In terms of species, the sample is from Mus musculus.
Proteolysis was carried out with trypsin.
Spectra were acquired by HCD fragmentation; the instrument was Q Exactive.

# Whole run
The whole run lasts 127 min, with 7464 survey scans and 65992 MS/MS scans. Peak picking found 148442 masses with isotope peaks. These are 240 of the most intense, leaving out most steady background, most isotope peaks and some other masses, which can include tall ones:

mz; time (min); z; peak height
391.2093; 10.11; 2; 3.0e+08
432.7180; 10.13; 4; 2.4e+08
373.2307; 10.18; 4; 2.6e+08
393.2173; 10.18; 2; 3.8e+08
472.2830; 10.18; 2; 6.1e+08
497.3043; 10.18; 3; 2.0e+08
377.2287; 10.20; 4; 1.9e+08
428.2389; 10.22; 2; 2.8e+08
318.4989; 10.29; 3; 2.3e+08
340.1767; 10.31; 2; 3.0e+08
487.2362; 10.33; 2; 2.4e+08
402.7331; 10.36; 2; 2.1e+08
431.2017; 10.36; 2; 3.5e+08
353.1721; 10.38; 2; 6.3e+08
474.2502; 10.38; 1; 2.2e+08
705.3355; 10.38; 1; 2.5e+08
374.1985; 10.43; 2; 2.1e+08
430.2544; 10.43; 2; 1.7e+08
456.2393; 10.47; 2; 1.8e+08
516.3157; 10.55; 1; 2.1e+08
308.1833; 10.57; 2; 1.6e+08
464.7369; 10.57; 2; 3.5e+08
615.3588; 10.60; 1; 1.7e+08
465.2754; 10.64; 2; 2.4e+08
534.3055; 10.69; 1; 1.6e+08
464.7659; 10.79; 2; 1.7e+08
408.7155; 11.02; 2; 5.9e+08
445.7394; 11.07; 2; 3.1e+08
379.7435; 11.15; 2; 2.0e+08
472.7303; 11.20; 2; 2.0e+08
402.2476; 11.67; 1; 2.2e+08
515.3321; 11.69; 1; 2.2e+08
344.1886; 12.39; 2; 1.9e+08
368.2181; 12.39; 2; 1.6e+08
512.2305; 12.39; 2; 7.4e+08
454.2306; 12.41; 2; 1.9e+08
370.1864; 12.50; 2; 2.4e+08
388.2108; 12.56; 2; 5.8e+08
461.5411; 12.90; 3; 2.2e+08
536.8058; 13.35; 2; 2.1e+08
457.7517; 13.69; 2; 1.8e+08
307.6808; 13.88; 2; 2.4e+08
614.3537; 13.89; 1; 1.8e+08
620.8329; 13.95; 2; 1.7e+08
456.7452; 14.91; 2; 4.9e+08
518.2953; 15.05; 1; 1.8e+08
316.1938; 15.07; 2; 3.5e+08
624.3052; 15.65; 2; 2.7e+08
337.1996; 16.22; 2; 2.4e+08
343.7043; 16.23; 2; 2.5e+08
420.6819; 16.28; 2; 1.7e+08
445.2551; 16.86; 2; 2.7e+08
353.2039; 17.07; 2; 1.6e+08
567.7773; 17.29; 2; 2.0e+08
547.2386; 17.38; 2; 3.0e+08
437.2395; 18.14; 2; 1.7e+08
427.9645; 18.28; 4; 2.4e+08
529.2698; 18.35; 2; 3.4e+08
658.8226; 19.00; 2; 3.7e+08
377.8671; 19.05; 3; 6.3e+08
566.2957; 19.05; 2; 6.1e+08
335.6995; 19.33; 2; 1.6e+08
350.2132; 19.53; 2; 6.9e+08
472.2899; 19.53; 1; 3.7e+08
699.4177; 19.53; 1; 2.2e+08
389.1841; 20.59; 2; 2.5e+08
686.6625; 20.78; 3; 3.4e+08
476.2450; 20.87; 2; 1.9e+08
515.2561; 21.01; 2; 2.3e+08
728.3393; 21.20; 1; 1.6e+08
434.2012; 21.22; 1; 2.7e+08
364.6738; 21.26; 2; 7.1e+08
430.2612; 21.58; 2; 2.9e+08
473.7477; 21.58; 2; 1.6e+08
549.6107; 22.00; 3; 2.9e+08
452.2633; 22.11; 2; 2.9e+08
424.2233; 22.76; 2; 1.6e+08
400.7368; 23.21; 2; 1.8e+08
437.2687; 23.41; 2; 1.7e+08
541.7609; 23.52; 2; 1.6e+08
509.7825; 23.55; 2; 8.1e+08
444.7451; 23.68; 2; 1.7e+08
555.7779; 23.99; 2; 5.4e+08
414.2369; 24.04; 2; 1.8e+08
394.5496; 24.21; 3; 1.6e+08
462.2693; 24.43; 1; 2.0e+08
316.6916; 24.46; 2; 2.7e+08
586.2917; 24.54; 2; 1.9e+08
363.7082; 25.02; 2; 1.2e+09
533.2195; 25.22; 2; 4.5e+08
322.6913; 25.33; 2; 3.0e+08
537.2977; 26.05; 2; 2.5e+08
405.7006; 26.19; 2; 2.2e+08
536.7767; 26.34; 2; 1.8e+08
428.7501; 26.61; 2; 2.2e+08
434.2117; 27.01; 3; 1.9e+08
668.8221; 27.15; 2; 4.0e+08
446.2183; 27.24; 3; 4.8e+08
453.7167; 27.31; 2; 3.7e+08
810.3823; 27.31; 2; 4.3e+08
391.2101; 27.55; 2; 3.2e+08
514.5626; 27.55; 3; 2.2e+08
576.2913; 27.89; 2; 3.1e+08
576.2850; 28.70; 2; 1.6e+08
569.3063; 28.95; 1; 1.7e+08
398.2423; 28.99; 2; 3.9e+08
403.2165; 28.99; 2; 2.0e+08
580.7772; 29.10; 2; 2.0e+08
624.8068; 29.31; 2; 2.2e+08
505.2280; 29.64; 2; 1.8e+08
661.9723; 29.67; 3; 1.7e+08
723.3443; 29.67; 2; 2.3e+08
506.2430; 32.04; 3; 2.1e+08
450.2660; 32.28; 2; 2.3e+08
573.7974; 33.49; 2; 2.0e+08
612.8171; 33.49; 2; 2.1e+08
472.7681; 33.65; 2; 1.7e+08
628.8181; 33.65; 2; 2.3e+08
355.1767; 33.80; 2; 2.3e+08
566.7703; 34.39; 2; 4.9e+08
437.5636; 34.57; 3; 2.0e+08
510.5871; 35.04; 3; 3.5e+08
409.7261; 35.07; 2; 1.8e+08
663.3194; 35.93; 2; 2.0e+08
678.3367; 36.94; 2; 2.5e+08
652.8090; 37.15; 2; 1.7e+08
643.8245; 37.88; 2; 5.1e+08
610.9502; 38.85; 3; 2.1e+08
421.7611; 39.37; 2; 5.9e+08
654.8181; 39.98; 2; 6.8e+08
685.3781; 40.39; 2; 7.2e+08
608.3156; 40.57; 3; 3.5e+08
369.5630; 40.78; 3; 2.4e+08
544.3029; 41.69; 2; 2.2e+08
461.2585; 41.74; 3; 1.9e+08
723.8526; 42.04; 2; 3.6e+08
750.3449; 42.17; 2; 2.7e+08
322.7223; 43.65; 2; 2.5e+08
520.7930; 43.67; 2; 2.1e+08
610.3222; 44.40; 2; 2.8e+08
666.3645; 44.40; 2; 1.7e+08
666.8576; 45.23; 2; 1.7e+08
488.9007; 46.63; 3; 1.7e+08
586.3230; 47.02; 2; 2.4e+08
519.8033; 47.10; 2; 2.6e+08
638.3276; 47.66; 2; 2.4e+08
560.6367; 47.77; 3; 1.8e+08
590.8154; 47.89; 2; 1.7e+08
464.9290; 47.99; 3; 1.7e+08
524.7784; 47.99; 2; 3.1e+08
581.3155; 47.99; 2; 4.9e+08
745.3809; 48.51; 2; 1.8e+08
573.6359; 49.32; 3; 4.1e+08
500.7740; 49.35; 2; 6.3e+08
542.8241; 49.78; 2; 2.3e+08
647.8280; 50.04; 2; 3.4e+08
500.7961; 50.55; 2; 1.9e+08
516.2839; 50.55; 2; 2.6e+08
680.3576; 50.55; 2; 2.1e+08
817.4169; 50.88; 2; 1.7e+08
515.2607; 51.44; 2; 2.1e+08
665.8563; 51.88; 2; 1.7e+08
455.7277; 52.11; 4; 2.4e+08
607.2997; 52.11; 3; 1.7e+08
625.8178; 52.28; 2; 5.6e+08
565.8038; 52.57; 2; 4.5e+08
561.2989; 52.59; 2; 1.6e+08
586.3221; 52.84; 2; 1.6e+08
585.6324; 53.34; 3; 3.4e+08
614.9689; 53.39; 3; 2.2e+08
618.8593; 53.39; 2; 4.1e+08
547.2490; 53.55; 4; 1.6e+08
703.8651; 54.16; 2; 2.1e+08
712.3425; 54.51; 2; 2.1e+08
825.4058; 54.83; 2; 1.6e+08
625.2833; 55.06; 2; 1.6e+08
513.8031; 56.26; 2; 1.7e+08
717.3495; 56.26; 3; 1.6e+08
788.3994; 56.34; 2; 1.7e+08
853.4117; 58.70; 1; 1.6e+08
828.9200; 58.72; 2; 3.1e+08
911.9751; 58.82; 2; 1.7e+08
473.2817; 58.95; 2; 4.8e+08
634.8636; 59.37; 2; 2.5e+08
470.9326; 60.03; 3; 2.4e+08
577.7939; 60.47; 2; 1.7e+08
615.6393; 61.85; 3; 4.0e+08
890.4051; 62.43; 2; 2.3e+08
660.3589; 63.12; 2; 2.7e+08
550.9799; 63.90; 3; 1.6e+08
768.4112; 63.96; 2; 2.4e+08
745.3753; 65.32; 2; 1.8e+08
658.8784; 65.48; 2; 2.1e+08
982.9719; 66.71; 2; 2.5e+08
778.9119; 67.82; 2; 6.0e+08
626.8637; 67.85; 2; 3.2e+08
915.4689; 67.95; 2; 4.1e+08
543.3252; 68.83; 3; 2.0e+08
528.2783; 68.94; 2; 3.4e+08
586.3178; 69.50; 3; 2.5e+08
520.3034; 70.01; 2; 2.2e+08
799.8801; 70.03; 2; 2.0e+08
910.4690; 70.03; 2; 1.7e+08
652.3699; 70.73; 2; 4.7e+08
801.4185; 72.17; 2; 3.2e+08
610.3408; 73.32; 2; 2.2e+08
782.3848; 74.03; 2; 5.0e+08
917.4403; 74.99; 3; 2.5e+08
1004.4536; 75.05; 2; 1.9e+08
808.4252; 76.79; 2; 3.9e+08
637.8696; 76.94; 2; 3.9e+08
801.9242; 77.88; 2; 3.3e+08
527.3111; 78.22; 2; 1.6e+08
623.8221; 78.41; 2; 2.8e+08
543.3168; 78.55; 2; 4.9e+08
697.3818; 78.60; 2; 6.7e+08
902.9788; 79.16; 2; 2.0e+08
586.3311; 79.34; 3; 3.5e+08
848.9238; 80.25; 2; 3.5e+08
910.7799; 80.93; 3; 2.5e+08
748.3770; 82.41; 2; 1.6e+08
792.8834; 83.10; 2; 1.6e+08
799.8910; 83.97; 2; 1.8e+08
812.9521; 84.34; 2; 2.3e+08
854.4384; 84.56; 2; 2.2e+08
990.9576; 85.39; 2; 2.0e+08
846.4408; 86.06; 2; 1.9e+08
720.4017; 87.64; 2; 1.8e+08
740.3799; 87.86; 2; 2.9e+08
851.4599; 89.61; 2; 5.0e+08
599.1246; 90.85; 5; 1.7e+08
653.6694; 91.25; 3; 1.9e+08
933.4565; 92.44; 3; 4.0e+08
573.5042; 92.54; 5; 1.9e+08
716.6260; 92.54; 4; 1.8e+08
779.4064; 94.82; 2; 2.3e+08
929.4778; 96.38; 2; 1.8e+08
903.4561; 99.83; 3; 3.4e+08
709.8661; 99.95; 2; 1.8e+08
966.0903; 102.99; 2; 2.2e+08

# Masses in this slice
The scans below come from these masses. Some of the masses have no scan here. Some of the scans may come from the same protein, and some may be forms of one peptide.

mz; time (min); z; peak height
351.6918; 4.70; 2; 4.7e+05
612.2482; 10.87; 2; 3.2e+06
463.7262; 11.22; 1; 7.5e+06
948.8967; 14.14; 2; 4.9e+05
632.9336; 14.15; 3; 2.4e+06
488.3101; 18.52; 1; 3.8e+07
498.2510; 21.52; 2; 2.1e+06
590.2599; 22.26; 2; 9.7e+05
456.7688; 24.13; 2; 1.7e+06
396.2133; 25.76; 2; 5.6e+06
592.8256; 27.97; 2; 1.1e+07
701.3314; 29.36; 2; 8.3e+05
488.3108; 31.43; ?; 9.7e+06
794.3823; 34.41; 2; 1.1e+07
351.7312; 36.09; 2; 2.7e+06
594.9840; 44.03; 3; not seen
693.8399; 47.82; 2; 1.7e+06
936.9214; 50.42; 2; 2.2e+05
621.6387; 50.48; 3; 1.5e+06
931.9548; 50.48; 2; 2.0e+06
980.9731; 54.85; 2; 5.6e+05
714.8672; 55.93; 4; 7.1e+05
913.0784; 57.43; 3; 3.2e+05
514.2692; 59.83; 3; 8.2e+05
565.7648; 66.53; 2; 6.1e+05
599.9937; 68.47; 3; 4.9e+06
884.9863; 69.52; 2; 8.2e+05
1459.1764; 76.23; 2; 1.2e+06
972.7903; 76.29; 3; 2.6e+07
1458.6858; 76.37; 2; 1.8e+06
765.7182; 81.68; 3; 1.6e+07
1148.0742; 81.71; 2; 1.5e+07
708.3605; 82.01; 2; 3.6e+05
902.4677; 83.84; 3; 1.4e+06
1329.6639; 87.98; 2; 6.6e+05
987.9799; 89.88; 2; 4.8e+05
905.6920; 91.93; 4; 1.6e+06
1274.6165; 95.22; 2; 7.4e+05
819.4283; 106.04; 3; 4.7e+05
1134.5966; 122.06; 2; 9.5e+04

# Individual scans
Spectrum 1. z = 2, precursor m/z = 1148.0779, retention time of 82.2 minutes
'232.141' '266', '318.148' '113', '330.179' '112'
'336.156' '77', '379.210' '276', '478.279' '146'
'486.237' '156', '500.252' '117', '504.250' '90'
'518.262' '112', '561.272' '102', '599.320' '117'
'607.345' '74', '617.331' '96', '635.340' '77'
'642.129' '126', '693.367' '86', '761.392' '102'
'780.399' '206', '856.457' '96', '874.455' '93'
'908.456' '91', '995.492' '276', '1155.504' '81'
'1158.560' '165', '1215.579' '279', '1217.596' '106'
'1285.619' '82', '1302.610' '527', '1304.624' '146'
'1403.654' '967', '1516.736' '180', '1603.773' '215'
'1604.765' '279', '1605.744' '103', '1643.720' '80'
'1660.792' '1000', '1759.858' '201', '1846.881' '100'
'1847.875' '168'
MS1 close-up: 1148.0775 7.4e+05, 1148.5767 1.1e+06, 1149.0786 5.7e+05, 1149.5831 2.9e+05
Fragment assignments: 232.141 is y2 | 318.148 is internal SFT-18 | 330.179 is b3-18 | 336.156 is internal SFT | 379.210 is y3 | 478.279 is y4 | 518.262 is b5-18 | 607.345 is a6 | 617.331 is b6-18 | 635.340 is b6 | 693.367 is y6 | 761.392 is b8-18 | 780.399 is y7 | 908.456 is y8 | 995.492 is y9 | 1158.560 is y10 | 1215.579 is y11 | 1302.610 is y12 | 1403.654 is y13 | 1516.736 is y14 | 1603.773 is y15 | 1604.765 is y15 13C | 1660.792 is y16 | 1759.858 is y17 | 1846.881 is y18 | 1847.875 is y18 13C
Candidate peptides:
#1 LSFTSVGSITSGYSQSSQVFGR, 0.99

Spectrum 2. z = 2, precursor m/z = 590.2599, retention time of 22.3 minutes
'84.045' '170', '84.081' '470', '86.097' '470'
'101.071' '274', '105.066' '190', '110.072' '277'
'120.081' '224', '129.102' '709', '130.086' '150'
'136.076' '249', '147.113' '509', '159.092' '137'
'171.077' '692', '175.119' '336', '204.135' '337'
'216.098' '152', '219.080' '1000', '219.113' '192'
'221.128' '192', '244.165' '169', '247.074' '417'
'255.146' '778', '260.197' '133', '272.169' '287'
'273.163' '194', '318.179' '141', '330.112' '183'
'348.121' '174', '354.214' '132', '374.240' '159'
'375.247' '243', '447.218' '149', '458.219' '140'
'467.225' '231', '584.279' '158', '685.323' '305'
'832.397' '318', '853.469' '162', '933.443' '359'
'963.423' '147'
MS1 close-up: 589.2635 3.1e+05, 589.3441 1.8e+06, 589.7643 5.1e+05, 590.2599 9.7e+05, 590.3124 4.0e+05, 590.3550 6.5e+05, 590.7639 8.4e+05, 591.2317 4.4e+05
Fragment assignments: 84.045 is imm. E-18 | 84.081 is imm. K-17 | 110.072 is imm. H | 120.081 is imm. F | 129.102 is y1-18 | 130.086 is y1-17 | 147.113 is y1 | 219.080 is a2 | 247.074 is b2 | 318.179 is y3 | 330.112 is b3-18 | 348.121 is b3 | 447.218 is y4 | 458.219 is y8-18^2 | 467.225 is y8^2 | 584.279 is y5 | 685.323 is y6 | 832.397 is y7 | 933.443 is y8
Candidate peptides:
#1 DMTFTHEGNK, 0.99

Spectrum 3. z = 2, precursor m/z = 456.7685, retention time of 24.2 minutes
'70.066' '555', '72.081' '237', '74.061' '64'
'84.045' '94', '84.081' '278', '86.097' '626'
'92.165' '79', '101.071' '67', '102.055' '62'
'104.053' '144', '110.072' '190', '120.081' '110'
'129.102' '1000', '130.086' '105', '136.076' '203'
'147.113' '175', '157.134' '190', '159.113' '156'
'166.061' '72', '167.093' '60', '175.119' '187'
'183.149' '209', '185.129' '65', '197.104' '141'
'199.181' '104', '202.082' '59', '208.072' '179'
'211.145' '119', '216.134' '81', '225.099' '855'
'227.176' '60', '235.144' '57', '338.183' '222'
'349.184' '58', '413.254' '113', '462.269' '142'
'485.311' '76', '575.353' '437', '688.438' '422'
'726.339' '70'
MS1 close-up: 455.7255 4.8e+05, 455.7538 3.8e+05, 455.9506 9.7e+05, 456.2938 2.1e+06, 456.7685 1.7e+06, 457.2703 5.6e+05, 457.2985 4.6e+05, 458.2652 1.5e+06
Fragment assignments: 86.097 is imm. L/I | 110.072 is imm. H | 175.119 is y1 | 197.104 is a2 | 199.181 is internal LI-28 | 225.099 is b2 | 227.176 is internal LI | 338.183 is b3 | 349.184 is y3 | 413.254 is y7^2 | 462.269 is y4 | 575.353 is y5 | 688.438 is y6
Candidate peptides:
#1 SHLILSSR, 0.99

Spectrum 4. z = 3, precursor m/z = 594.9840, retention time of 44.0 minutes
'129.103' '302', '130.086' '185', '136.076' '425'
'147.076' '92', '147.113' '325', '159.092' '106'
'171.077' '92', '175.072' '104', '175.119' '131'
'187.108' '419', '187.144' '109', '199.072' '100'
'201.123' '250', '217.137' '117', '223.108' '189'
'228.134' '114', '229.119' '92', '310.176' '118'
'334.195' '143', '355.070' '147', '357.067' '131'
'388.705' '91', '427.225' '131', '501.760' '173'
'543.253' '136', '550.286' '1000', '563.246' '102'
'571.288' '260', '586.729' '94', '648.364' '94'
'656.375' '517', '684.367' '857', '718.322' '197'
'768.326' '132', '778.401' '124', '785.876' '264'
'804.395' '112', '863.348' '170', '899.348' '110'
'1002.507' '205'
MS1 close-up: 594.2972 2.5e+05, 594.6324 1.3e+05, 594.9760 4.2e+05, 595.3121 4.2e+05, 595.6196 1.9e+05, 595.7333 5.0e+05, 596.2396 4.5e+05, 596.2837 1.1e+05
Fragment assignments: 129.103 is y1-18 | 130.086 is y1-17 | 147.113 is y1 | 201.123 is y2-17 | 229.119 is internal EV | 388.705 is y7^2 | 501.760 is y9^2 | 550.286 is y10^2 | 571.288 is b5 | 648.364 is y6 | 656.375 is a6 | 684.367 is b6 | 1002.507 is y9
Candidate peptides:
#1 EREVGIPPEQSLETAK, 0.90

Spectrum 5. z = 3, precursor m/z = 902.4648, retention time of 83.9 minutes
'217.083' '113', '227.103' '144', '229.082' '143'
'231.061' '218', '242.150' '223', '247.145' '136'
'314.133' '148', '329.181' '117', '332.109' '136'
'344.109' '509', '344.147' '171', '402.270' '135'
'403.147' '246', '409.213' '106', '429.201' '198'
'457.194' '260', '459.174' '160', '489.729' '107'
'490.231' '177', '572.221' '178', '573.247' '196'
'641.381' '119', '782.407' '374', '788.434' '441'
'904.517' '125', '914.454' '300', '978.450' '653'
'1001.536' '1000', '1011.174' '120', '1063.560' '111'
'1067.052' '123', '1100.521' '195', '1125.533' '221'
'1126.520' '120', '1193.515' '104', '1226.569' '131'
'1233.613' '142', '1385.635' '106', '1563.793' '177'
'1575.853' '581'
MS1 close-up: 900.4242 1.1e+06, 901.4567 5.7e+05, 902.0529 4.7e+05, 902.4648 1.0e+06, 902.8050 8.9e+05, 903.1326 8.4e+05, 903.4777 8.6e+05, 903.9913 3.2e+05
Fragment assignments: 242.150 is b3 | 314.133 is internal PES | 329.181 is b4 | 332.109 is internal SED | 402.270 is y4 | 403.147 is internal ASED | 573.247 is b6 | 788.434 is y14^2 | 1001.536 is y18^2 | 1067.052 is y19^2 | 1575.853 is y14
Candidate peptides:
#1 AVASEDMPESLPEAEQLLQQHAAIK, 0.90

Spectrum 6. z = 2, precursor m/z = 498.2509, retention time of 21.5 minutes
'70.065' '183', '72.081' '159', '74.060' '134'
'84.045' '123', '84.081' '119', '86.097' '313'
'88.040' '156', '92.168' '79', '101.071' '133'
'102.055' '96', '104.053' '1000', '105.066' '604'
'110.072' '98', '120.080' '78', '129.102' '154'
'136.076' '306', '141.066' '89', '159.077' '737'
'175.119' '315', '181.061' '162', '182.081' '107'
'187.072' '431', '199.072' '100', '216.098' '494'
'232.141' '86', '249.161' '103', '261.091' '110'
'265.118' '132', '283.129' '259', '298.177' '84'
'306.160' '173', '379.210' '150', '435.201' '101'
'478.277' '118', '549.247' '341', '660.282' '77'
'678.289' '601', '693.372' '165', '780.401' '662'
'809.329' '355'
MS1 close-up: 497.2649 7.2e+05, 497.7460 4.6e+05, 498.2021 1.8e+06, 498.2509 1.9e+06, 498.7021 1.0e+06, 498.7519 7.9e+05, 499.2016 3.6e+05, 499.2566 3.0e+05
Relative to scan 1, the neutral mass is about 1299.65 Da lighter. The peaks in common include scan 1's y2, y3, y4, y6 and y7.
Fragment assignments: 72.081 is imm. V | 84.045 is imm. Q-17 | 101.071 is imm. Q | 120.080 is imm. F | 175.119 is y1 | 199.072 is b2-17 | 216.098 is b2 | 232.141 is y2 | 379.210 is y3 | 478.277 is y4 | 693.372 is y6 | 780.401 is y7
Candidate peptides:
#1 SQSSQVFGR, 0.99

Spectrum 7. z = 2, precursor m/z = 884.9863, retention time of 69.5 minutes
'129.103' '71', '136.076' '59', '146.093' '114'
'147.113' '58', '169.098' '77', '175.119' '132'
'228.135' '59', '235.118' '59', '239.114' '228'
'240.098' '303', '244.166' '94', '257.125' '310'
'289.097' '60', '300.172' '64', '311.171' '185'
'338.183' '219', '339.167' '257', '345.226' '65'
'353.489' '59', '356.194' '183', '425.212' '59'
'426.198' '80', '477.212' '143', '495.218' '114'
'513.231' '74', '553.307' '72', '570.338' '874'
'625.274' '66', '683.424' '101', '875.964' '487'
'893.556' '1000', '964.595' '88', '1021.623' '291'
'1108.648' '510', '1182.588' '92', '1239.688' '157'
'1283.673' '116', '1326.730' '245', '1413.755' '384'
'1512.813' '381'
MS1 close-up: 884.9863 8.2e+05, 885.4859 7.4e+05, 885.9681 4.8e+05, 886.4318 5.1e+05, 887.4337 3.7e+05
Fragment assignments: 169.098 is internal AP | 175.119 is y1 | 228.135 is internal QV | 239.114 is b2-18 | 240.098 is b2-17 | 257.125 is b2 | 338.183 is b3-18 | 339.167 is b3-17 | 345.226 is y3 | 356.194 is b3 | 425.212 is b4-18 | 426.198 is b4-17 | 513.231 is b5-17 | 553.307 is y5-17 | 570.338 is y5 | 683.424 is y6 | 875.964 is p-18^2 | 893.556 is y8 | 964.595 is y9 | 1021.623 is y10 | 1108.648 is y11 | 1182.588 is b12-17 | 1239.688 is y12 | 1326.730 is y13 | 1413.755 is y14 | 1512.813 is y15
Candidate peptides:
#1 QQVSSMSGAPLLPQGLR, 0.90

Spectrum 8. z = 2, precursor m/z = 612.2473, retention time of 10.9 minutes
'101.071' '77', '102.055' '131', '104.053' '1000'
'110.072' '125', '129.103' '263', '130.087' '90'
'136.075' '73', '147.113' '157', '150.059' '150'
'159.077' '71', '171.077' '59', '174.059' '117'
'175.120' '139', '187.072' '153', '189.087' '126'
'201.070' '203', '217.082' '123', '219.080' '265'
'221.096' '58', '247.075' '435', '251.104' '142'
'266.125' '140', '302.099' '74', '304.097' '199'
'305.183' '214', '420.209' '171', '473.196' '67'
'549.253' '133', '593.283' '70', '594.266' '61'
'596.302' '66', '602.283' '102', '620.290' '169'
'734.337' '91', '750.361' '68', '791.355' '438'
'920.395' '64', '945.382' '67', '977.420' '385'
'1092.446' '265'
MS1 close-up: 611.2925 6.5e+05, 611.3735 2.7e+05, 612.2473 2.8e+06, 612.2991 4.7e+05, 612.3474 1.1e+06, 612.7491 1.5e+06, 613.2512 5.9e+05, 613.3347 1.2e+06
Fragment assignments: 102.055 is imm. E | 104.053 is imm. M | 129.103 is y1-18 | 130.087 is y1-17 | 147.113 is y1 | 159.077 is internal GT | 187.072 is internal GE | 219.080 is a2 | 247.075 is b2 | 302.099 is internal DGE | 304.097 is b3 | 305.183 is y3 | 420.209 is y4 | 549.253 is y5 | 602.283 is y6-18 | 620.290 is y6 | 734.337 is y7 | 791.355 is y8 | 920.395 is y9 | 977.420 is y10 | 1092.446 is y11
Candidate peptides:
#1 MDGEGNAEDGTK, 0.99

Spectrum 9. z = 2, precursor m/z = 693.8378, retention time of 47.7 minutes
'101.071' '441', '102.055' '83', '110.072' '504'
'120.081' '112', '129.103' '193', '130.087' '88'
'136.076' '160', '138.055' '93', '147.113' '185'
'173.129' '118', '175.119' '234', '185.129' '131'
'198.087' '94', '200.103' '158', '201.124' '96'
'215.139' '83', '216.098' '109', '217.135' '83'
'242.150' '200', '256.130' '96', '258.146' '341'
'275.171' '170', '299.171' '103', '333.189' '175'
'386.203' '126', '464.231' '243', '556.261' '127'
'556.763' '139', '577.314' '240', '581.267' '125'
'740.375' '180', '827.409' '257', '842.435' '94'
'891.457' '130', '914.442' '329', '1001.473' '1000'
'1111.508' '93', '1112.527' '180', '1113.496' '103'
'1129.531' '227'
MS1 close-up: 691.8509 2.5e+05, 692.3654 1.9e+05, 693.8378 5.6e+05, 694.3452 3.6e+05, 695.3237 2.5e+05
Fragment assignments: 101.071 is imm. Q | 136.076 is imm. Y | 175.119 is y1 | 198.087 is internal QS-18 | 216.098 is internal QS | 242.150 is internal LQ | 258.146 is b3 | 299.171 is internal GLQ | 333.189 is y3 | 386.203 is b4 | 464.231 is y4 | 556.261 is y10-18^2 | 556.763 is y10-18^2 13C | 577.314 is y5 | 740.375 is y6 | 827.409 is y7 | 914.442 is y8 | 1001.473 is y9 | 1129.531 is y10
Candidate peptides:
#1 SGLQSSSYLMSAR, 0.99

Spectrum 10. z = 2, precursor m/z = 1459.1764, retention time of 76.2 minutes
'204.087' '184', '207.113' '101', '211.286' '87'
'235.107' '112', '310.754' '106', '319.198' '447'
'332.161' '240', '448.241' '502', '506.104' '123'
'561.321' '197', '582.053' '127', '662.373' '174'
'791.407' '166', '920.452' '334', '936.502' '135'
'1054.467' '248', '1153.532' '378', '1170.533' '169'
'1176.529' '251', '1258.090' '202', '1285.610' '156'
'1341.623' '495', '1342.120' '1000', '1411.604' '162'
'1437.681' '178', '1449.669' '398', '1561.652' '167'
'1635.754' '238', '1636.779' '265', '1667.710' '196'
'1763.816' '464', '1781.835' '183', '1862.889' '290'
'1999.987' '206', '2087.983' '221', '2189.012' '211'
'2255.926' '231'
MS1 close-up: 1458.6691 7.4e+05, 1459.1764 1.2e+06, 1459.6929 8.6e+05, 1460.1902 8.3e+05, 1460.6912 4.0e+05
Fragment assignments: 207.113 is a2 | 235.107 is b2 | 319.198 is y3 | 332.161 is b3 | 448.241 is y4 | 561.321 is y5 | 662.373 is y6 | 791.407 is y7 | 920.452 is y8 | 1054.467 is b9 | 1153.532 is b10 | 1341.623 is y23^2 | 1342.120 is y23^2 13C | 1449.669 is p-18^2 | 1635.754 is y14 | 1667.710 is b14 | 1763.816 is y15 | 1862.889 is y16
Candidate peptides:
#1 SFPAYYTSHVQEEQTEVEETIEATK via the M+1 peak, 0.75
#2 SFPAYYTSHVQ(deam)EEQTEVEETIEATK, 0.15
A deamidated peptide is hard to tell from a heavier isotope of the unmodified one.

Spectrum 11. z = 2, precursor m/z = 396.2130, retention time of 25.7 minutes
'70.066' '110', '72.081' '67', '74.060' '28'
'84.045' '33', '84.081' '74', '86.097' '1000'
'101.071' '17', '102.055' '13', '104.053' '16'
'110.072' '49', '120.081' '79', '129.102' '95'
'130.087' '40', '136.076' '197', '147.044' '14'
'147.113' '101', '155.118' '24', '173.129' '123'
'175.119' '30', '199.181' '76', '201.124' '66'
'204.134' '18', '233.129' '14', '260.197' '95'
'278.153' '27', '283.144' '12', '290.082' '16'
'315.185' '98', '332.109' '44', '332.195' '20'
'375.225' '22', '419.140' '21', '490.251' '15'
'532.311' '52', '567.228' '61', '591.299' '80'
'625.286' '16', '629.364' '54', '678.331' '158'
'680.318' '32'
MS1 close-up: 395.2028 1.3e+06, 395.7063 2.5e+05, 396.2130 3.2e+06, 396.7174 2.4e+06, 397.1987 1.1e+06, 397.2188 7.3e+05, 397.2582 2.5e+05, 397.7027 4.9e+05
Fragment assignments: 74.060 is imm. T | 84.081 is imm. K-17 | 86.097 is imm. L/I | 129.102 is y1-18 | 130.087 is y1-17 | 147.113 is y1 | 173.129 is a2 | 201.124 is b2 | 260.197 is y2 | 332.109 is internal TDD | 375.225 is y3 | 419.140 is internal STDD | 490.251 is y4 | 591.299 is y5 | 678.331 is y6
Candidate peptides:
#1 LSTDDLK, 0.99

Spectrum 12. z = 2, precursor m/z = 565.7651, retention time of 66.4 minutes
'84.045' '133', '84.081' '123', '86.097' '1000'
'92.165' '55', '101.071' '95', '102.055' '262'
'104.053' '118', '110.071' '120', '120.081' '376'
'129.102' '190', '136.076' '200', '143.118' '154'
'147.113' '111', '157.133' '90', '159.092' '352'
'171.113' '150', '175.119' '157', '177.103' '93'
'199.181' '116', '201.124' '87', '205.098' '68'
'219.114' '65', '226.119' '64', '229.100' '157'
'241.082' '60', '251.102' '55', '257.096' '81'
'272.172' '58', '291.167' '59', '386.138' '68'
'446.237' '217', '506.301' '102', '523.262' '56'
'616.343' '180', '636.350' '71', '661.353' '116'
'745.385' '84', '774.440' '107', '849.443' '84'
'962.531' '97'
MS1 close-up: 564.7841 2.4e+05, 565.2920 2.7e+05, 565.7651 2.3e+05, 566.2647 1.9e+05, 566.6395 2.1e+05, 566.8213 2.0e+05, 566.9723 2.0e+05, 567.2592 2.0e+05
Fragment assignments: 84.045 is imm. E-18 | 86.097 is imm. L/I | 102.055 is imm. E | 175.119 is y1 | 229.100 is a2 | 257.096 is b2 | 386.138 is b3 | 446.237 is y4 | 616.343 is y6 | 745.385 is y7
Candidate peptides:
#1 C(pyrocam)LEEGLGVDR, 0.75

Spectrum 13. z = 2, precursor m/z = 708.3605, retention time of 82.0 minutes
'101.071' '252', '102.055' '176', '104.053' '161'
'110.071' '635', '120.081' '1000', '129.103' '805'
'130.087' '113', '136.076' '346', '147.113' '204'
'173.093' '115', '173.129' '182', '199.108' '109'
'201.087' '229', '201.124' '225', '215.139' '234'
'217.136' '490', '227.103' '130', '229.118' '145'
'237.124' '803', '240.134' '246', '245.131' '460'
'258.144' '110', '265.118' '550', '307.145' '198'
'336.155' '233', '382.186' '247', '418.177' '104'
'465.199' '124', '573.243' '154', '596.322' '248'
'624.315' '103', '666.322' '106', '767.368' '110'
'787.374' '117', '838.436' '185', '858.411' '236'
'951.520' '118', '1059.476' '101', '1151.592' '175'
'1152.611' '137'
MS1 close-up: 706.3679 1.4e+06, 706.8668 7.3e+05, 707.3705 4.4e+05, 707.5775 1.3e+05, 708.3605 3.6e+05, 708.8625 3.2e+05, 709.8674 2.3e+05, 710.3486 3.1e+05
Fragment assignments: 102.055 is imm. E | 110.071 is imm. H | 120.081 is imm. F | 136.076 is imm. Y | 173.093 is internal AE-28 | 199.108 is internal EP-28 | 201.087 is internal AE | 215.139 is y2 | 227.103 is internal EP | 237.124 is a2 | 265.118 is b2 | 336.155 is b3 | 382.186 is internal PFH | 465.199 is b4 | 596.322 is y5 | 838.436 is y7 | 951.520 is y8 | 1151.592 is y10
Candidate peptides:
#1 TYAEILEPFHPV, 0.99

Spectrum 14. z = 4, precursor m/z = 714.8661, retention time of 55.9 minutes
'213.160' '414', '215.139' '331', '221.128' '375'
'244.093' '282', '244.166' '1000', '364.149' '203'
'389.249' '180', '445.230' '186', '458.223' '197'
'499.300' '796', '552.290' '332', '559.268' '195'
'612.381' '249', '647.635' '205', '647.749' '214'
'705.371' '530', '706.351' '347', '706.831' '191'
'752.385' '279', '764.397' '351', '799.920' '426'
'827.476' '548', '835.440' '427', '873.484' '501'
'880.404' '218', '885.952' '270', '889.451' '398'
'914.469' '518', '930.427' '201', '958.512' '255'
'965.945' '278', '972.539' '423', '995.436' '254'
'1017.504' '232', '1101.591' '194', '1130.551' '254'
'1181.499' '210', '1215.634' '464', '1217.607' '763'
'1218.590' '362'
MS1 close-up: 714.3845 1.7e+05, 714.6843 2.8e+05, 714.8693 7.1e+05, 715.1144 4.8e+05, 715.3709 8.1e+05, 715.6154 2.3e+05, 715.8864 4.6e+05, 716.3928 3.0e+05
Fragment assignments: 244.166 is y2 | 559.268 is b5 | 764.397 is y14^2 | 799.920 is y15^2 | 835.440 is y16^2 | 885.952 is y17^2 | 914.469 is y18^2
Candidate peptides:
#1 VSKDEVQNEGTAAESDSPLKEDGLLPK, 0.90

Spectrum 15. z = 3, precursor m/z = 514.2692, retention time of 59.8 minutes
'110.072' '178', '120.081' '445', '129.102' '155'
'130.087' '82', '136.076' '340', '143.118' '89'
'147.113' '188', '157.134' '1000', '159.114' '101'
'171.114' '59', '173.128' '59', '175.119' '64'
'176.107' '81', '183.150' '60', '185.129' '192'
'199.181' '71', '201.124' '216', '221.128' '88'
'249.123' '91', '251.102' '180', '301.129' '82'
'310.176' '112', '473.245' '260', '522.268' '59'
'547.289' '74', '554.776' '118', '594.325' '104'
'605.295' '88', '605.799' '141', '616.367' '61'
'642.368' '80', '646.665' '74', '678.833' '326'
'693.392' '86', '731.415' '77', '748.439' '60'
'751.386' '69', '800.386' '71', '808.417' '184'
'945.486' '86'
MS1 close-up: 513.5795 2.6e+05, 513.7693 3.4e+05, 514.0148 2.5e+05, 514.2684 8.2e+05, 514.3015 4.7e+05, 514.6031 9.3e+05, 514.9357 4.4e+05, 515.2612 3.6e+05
Fragment assignments: 110.072 is imm. H | 120.081 is imm. F | 129.102 is y1-18 | 130.087 is y1-17 | 136.076 is imm. Y | 143.118 is internal GL-28 | 147.113 is y1 | 157.134 is a2 | 171.114 is internal GL | 185.129 is b2 | 221.128 is internal FT-28 | 249.123 is internal FT | 301.129 is internal YH | 310.176 is y2 | 473.245 is y8^2 | 554.776 is y9^2 | 594.325 is y5 | 605.295 is y10^2 | 678.833 is y11^2 | 693.392 is y6 | 808.417 is y7 | 945.486 is y8
Candidate peptides:
#1 AIFTYHDVGLNYK, 0.99

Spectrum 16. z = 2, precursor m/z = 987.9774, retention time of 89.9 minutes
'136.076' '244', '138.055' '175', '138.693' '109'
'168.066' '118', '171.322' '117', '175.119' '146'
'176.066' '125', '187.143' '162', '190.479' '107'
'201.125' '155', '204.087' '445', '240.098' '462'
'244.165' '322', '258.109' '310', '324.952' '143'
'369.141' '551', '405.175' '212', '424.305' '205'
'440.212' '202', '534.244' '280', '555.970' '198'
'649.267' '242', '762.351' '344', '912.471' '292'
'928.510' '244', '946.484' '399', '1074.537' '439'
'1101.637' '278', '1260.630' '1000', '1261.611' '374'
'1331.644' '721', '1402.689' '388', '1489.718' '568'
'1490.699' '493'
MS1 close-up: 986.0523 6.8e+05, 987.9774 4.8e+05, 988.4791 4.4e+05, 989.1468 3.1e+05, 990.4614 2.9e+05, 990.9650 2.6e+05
Fragment assignments: 175.119 is y1 | 240.098 is b2-18 | 258.109 is b2 | 369.141 is b3-18 | 534.244 is y5 | 649.267 is y6 | 762.351 is y7 | 946.484 is y9 | 1074.537 is y10 | 1260.630 is y11 | 1331.644 is y12 | 1402.689 is y13 | 1489.718 is y14
Candidate peptides:
#1 EQEVSAAWQALLDAC(cam)AGR, 0.99

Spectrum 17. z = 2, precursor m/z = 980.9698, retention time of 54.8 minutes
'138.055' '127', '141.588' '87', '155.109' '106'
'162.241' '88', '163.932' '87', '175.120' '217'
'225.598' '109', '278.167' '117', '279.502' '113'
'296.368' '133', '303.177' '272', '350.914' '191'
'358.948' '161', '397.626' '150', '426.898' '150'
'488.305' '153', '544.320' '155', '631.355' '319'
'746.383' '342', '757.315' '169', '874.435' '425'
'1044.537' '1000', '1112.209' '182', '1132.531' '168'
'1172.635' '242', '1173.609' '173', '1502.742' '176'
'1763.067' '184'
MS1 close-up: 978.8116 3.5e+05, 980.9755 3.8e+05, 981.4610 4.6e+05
Fragment assignments: 175.120 is y1 | 303.177 is y2 | 544.320 is y4 | 631.355 is y5 | 746.383 is y6 | 874.435 is y7 | 1044.537 is y9 | 1502.742 is y13
Candidate peptides:
#1 ESGAGGGC(cam)LQGLQDSLQQR, 0.90

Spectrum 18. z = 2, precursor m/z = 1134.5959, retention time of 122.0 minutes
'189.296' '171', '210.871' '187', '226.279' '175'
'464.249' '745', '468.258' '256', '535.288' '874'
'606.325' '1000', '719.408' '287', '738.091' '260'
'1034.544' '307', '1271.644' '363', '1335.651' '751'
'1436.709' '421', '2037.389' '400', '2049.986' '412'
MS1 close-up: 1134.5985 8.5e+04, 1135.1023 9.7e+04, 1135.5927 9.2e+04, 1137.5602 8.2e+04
Fragment assignments: 464.249 is b5 | 535.288 is b6 | 606.325 is b7 | 719.408 is b8 | 1335.651 is y11 | 1436.709 is y12
Candidate peptides:
#1 (pyro)-QPVGVAAIITPWNFPSAM(ox)ITR, 0.90

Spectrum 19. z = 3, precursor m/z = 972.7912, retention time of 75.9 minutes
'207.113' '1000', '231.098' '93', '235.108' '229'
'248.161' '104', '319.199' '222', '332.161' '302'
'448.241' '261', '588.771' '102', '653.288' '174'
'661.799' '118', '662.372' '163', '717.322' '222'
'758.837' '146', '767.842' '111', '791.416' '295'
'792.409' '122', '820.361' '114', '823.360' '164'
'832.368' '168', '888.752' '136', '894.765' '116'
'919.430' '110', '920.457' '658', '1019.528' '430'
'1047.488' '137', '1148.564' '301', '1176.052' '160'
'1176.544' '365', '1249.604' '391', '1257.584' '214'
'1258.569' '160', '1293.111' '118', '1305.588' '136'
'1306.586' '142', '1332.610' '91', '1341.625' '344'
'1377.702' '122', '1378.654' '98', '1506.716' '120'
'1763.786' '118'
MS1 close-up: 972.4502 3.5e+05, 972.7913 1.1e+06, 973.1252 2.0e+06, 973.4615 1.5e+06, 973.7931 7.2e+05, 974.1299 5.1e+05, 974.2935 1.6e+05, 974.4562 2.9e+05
Fragment assignments: 207.113 is a2 | 231.098 is internal TE | 235.108 is b2 | 248.161 is y2 | 319.199 is y3 | 332.161 is b3 | 448.241 is y4 | 662.372 is y6 | 791.416 is y7 | 920.457 is y8 | 1019.528 is y9 | 1148.564 is y10 | 1176.052 is y20^2 | 1176.544 is y20^2 13C | 1257.584 is y21^2 | 1293.111 is y22^2 | 1332.610 is y23-18^2 | 1341.625 is y23^2 | 1506.716 is y13
Candidate peptides:
#1 SFPAYYTSHVQEEQTEVEETIEATK, 0.99

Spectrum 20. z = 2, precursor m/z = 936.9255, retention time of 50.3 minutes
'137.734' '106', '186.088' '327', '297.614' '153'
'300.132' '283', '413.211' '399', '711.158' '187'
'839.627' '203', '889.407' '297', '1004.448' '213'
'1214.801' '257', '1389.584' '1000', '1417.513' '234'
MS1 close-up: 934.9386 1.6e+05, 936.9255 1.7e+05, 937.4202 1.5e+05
Fragment assignments: 186.088 is b2 | 300.132 is b3 | 413.211 is b4 | 889.407 is y8 | 1004.448 is y9 | 1389.584 is y13
Candidate peptides:
#1 NANLAPC(cam)GADPDASWGTR, 0.90

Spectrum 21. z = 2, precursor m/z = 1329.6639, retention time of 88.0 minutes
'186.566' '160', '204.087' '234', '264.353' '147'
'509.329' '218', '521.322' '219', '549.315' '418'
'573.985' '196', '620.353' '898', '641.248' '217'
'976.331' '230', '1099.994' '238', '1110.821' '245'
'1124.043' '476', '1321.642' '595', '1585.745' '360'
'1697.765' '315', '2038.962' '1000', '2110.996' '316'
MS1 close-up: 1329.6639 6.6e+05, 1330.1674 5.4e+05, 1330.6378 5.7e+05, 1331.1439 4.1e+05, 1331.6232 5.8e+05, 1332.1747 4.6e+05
Fragment assignments: 521.322 is a5 | 549.315 is b5 | 620.353 is b6 | 1124.043 is y18^2 | 1585.745 is y12 | 1697.765 is y13-17 | 2038.962 is y16
Candidate peptides:
#1 GIIQHAPNLENIELYWNSYNNR, 0.60

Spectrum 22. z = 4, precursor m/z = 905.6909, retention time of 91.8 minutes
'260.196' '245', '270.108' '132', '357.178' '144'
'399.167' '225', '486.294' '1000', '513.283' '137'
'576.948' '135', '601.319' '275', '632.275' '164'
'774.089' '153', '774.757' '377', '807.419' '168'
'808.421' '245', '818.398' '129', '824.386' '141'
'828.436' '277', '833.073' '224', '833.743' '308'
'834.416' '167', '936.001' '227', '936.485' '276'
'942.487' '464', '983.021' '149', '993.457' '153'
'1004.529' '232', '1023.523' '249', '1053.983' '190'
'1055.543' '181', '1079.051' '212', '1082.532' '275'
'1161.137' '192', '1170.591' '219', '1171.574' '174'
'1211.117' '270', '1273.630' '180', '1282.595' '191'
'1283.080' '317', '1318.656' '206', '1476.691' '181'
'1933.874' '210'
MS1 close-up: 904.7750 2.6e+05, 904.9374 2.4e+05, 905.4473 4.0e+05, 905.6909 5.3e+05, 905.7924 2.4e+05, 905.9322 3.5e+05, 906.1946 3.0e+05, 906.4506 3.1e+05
Fragment assignments: 260.196 is y2 | 357.178 is b4 | 399.167 is internal WDP | 486.294 is y4 | 601.319 is y5 | 828.436 is y7 | 942.487 is y8 | 993.457 is y26^3 | 1170.591 is y10 | 1282.595 is b12 | 1283.080 is b24^2 | 1476.691 is b14 | 1933.874 is b18
Candidate peptides:
#1 ADIGTPSN(deam)FQHIGHVGWDPNTGFDLNNLDPELK, 0.45
#2 ADIGTPSNFQ(deam)HIGHVGWDPNTGFDLNNLDPELK, 0.25
#3 ADIGTPSNFQHIGHVGWDPNTGFDLNNLDPELK via the M+1 peak, 0.05

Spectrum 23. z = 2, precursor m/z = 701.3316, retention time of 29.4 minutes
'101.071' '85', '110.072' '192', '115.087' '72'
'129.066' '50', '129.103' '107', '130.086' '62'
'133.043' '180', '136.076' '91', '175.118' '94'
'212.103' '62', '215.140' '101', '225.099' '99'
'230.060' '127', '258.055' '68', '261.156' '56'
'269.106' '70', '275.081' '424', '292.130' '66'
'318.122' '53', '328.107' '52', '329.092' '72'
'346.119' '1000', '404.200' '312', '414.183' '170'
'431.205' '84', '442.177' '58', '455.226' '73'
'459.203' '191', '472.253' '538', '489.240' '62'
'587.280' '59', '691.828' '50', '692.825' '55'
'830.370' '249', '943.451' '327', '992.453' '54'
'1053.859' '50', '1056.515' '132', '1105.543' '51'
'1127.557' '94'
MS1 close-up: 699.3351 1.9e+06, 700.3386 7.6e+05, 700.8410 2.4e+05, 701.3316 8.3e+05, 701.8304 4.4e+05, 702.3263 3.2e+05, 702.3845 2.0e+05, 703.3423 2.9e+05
Fragment assignments: 129.103 is y1-18 | 130.086 is y1-17 | 133.043 is a1 | 212.103 is internal PN | 258.055 is b2-17 | 261.156 is y2 | 275.081 is b2 | 318.122 is a3 | 328.107 is b3-18 | 329.092 is b3-17 | 346.119 is b3 | 442.177 is b4-17 | 455.226 is y4-17 | 459.203 is b4 | 472.253 is y4 | 587.280 is y5 | 830.370 is y7 | 943.451 is y8
Candidate peptides:
#1 C(cam)NAIINEDPNNK, 0.99

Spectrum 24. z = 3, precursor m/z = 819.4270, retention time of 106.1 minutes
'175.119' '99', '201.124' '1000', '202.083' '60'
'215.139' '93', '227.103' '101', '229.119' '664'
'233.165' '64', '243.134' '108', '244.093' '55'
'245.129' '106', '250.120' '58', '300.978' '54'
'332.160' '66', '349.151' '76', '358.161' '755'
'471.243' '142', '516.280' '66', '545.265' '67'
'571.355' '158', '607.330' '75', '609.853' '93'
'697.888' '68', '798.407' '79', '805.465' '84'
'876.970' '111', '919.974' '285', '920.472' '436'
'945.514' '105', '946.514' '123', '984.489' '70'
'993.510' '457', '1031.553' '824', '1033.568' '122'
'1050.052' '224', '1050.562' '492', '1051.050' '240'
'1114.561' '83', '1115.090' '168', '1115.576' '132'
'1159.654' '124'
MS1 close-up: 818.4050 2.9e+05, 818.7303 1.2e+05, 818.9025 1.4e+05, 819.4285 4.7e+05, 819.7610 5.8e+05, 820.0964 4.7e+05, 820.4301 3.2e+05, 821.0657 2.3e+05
Fragment assignments: 175.119 is y1 | 201.124 is a2 | 202.083 is internal SN | 215.139 is internal LE-28 | 227.103 is internal PE | 229.119 is b2 | 243.134 is internal LE | 245.129 is internal PF | 332.160 is internal PFS | 349.151 is internal FSN | 358.161 is b3 | 471.243 is b4 | 516.280 is y9^2 | 571.355 is y5 | 805.465 is y7 | 919.974 is y16^2 | 920.472 is y16^2 13C | 993.510 is y17^2 | 1031.553 is y9 | 1050.052 is y18^2 | 1050.562 is y18^2 13C | 1159.654 is y10
Candidate peptides:
#1 DLELFSNPFSFKPEYAPISVR, 0.90

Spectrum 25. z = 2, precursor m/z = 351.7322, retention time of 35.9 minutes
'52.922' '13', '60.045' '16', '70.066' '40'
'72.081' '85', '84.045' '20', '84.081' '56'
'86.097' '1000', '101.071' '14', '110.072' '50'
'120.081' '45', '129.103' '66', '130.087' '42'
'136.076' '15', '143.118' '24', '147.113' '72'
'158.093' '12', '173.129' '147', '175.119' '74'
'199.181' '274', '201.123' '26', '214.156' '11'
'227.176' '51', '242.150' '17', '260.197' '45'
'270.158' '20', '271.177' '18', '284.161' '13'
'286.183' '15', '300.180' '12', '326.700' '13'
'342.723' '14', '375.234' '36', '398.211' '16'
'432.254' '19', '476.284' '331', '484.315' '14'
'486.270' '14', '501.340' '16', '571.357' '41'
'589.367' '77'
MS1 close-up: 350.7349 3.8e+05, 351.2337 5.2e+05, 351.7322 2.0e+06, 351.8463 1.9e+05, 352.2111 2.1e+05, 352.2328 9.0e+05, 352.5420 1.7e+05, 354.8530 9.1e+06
Fragment assignments: 60.045 is imm. S | 72.081 is imm. V | 84.081 is imm. K-17 | 86.097 is imm. L/I | 129.103 is y1-18 | 130.087 is y1-17 | 147.113 is y1 | 173.129 is a2 | 201.123 is b2 | 270.158 is b6-17^2 | 286.183 is y6-18^2 | 342.723 is p-18^2 | 571.357 is y6-18 | 589.367 is y6
Candidate peptides:
#1 LSAGKVK, 0.80

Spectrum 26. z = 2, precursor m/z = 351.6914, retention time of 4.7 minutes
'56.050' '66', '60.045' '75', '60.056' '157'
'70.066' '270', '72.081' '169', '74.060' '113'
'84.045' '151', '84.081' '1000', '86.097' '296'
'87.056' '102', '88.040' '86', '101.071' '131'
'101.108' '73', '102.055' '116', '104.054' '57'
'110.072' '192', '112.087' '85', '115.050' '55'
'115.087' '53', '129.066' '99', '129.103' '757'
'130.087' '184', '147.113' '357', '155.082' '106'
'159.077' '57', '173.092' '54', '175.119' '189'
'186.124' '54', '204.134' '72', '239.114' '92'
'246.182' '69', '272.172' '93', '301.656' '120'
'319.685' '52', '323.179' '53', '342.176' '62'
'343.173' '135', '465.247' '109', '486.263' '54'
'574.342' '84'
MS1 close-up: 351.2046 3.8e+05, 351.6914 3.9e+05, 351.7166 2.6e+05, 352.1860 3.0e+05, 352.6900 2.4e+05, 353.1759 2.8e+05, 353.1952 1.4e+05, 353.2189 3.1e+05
Fragment assignments: 70.066 is imm. P | 84.081 is imm. K-17 | 87.056 is a2 | 101.108 is imm. K | 104.054 is imm. M | 112.087 is imm. R-17 | 115.050 is b2 | 129.103 is y1-18 | 130.087 is y1-17 | 147.113 is y1 | 186.124 is y2-18 | 204.134 is y2 | 323.179 is y6^2 | 343.173 is p-17^2
Candidate peptides:
#1 GGMRPGK, 0.90

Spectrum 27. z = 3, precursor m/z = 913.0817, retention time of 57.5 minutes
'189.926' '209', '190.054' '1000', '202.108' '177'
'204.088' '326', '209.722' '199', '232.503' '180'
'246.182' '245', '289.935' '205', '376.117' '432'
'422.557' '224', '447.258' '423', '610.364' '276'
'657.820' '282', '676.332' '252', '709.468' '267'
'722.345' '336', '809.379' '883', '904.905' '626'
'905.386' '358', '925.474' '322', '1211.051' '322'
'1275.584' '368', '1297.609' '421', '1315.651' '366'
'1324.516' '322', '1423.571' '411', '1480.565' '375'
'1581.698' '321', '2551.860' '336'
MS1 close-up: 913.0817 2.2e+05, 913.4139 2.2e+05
Fragment assignments: 190.054 is b1 | 246.182 is y2 | 376.117 is b3 | 610.364 is y5 | 657.820 is y12^2 | 925.474 is y8 | 1297.609 is y12-17 | 1324.516 is b10 | 1423.571 is b11 | 1480.565 is b12
Candidate peptides:
#1 (ac)-M(ox)EGYQRPC(cam)DEVGFNADEAHNIVK, 0.90

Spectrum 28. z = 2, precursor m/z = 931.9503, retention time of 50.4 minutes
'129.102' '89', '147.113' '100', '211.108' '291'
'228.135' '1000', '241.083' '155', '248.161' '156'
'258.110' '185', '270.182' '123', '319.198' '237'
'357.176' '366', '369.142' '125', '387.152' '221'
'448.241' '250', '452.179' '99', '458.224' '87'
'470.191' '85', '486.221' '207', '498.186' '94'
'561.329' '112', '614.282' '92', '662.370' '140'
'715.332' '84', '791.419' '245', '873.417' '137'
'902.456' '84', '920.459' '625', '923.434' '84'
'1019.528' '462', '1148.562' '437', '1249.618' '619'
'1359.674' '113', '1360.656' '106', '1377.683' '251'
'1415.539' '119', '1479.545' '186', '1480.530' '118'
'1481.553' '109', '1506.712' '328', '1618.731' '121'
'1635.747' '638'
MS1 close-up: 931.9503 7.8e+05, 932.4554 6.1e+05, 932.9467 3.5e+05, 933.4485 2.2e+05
Against scan 19, the neutral mass is about 1053.47 Da lighter. Recurring here: that scan's y3, y4, y6, y7, y8, y9, y10 and y13.
Fragment assignments: 129.102 is y1-18 | 147.113 is y1 | 211.108 is b2-17 | 228.135 is b2 | 248.161 is y2 | 258.110 is internal QE | 319.198 is y3 | 357.176 is b3 | 369.142 is internal QEE-18 | 387.152 is internal QEE | 448.241 is y4 | 458.224 is a4 | 486.221 is b4 | 561.329 is y5 | 614.282 is b5 | 662.370 is y6 | 715.332 is b6 | 791.419 is y7 | 873.417 is y15-18^2 | 902.456 is y8-18 | 920.459 is y8 | 923.434 is p-17^2 | 1019.528 is y9 | 1148.562 is y10 | 1249.618 is y11 | 1359.674 is y12-18 | 1360.656 is y12-17 | 1377.683 is y12 | 1506.712 is y13 | 1618.731 is y14-17 | 1635.747 is y14
Candidate peptides:
#1 VQEEQTEVEETIEATK, 0.99

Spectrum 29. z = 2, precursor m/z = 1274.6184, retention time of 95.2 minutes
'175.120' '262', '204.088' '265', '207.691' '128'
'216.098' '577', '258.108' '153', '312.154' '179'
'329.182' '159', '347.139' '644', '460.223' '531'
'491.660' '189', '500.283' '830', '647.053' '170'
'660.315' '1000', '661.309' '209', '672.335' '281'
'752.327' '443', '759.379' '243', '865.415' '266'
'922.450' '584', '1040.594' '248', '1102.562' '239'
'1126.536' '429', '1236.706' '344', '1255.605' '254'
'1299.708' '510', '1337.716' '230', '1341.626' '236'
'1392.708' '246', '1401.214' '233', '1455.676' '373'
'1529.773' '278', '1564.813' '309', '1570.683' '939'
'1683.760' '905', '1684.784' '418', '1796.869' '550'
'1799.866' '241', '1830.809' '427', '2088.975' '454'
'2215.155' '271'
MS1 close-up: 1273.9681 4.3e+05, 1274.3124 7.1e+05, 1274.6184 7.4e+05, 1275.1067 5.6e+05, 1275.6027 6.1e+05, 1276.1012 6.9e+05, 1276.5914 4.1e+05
Fragment assignments: 175.120 is y1 | 216.098 is b2 | 347.139 is b3 | 460.223 is b4 | 500.283 is y4 | 660.315 is y5 | 752.327 is b6 | 759.379 is y6 | 865.415 is b7 | 922.450 is y7 | 1126.536 is y9 | 1341.626 is y11 | 1455.676 is y12 | 1570.683 is y13 | 1683.760 is y14 | 1796.869 is y15 | 2088.975 is y17
Candidate peptides:
#1 SQMIYEIIDNSQGFYVC(cam)PVER, 0.90

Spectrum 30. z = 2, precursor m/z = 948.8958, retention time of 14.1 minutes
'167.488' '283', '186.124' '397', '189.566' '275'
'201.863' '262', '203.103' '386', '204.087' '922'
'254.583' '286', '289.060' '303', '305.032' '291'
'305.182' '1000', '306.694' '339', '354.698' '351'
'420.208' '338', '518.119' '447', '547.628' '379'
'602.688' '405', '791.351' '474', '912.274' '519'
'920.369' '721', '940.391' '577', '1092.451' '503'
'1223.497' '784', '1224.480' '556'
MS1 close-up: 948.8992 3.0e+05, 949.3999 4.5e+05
Against scan 8, this peptide measures about 673.30 Da heavier. The peaks in common include that scan's y3, y4, y8 and y11. Shifted by that mass: that scan's b2 to 920.369 (b8 here).
Fragment assignments: 186.124 is internal GK | 203.103 is a2 | 305.182 is y3 | 420.208 is y4 | 791.351 is y8 | 920.369 is b8 | 940.391 is p-17^2 | 1092.451 is y11 | 1223.497 is y12
Candidate peptides:
#1 TEEEGKMDGEGNAEDGTK, 0.90

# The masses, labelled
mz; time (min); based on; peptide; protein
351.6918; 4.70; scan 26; GGMRPGK; Lgalsl (or a close relative)
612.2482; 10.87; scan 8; MDGEGNAEDGTK; Scn2b
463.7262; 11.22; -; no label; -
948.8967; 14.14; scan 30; TEEEGKMDGEGNAEDGTK; Scn2b
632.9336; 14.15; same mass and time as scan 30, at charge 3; TEEEGKMDGEGNAEDGTK; Scn2b
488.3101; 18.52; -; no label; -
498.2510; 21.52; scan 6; SQSSQVFGR; Nefl
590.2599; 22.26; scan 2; DMTFTHEGNK; Rapgef4
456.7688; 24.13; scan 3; SHLILSSR; Lgi2
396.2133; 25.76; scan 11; LSTDDLK; Scn2b
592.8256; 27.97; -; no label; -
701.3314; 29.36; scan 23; C(cam)NAIINEDPNNK; Kif1a
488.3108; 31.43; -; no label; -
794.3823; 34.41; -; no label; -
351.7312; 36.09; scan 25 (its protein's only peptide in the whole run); LSAGKVK (uncertain); Zbbx, if the peptide is right (rests on one peptide)
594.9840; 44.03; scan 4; EREVGIPPEQSLETAK; Actr3b
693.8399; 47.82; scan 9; SGLQSSSYLMSAR; Nefl
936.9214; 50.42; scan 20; NANLAPC(cam)GADPDASWGTR; Ablim2
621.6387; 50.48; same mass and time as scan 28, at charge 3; VQEEQTEVEETIEATK; Nefl
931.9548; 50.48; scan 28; VQEEQTEVEETIEATK; Nefl
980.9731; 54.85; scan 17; ESGAGGGC(cam)LQGLQDSLQQR; Slc1a6
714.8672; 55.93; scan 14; VSKDEVQNEGTAAESDSPLKEDGLLPK; Ccar2
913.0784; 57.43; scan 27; (ac)-M(ox)EGYQRPC(cam)DEVGFNADEAHNIVK; Dynlt3
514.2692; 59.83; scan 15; AIFTYHDVGLNYK; Ndrg2
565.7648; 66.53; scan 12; C(pyrocam)LEEGLGVDR (uncertain); Slc1a6, if the peptide is right
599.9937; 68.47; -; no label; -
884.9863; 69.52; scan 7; QQVSSMSGAPLLPQGLR; Mapt
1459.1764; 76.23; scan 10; SFPAYYTSHVQEEQTEVEETIEATK via the M+1 peak (uncertain); Nefl
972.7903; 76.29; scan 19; SFPAYYTSHVQEEQTEVEETIEATK; Nefl
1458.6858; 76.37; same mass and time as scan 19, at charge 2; SFPAYYTSHVQEEQTEVEETIEATK; Nefl
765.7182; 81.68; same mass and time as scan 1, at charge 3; LSFTSVGSITSGYSQSSQVFGR; Nefl
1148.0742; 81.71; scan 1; LSFTSVGSITSGYSQSSQVFGR; Nefl
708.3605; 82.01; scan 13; TYAEILEPFHPV; Ndufc2
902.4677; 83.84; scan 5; AVASEDMPESLPEAEQLLQQHAAIK; Sptb
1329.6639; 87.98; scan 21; GIIQHAPNLENIELYWNSYNNR (uncertain); Ndrg2, if the peptide is right
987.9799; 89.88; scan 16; EQEVSAAWQALLDAC(cam)AGR; Sptb
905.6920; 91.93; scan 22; ADIGTPSN(deam)FQHIGHVGWDPNTGFDLNNLDPELK (only a guess); Wasl, if the peptide is right
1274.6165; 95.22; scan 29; SQMIYEIIDNSQGFYVC(cam)PVER; Psat1
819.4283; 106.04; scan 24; DLELFSNPFSFKPEYAPISVR; Epm2aip1
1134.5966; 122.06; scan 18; (pyro)-QPVGVAAIITPWNFPSAM(ox)ITR; Aldh5a1

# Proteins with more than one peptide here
- Scans 1, 6, 9, 10, 19 and 28: 5 peptides of Neurofilament light polypeptide (Nefl, P08551). These scans cover residues 401-422 and 426-463 of its 543 residues.
- Scans 5 and 16: 2 peptides of Spectrin beta chain, erythrocytic (Sptb, P15508). These scans cover residues 1075-1099 and 1869-1886 of its 2128 residues.
- Scans 8, 11 and 30: 3 peptides of Sodium channel regulatory subunit beta-2 (Scn2b, Q56A07). These scans cover residues 191-215 of its 215 residues.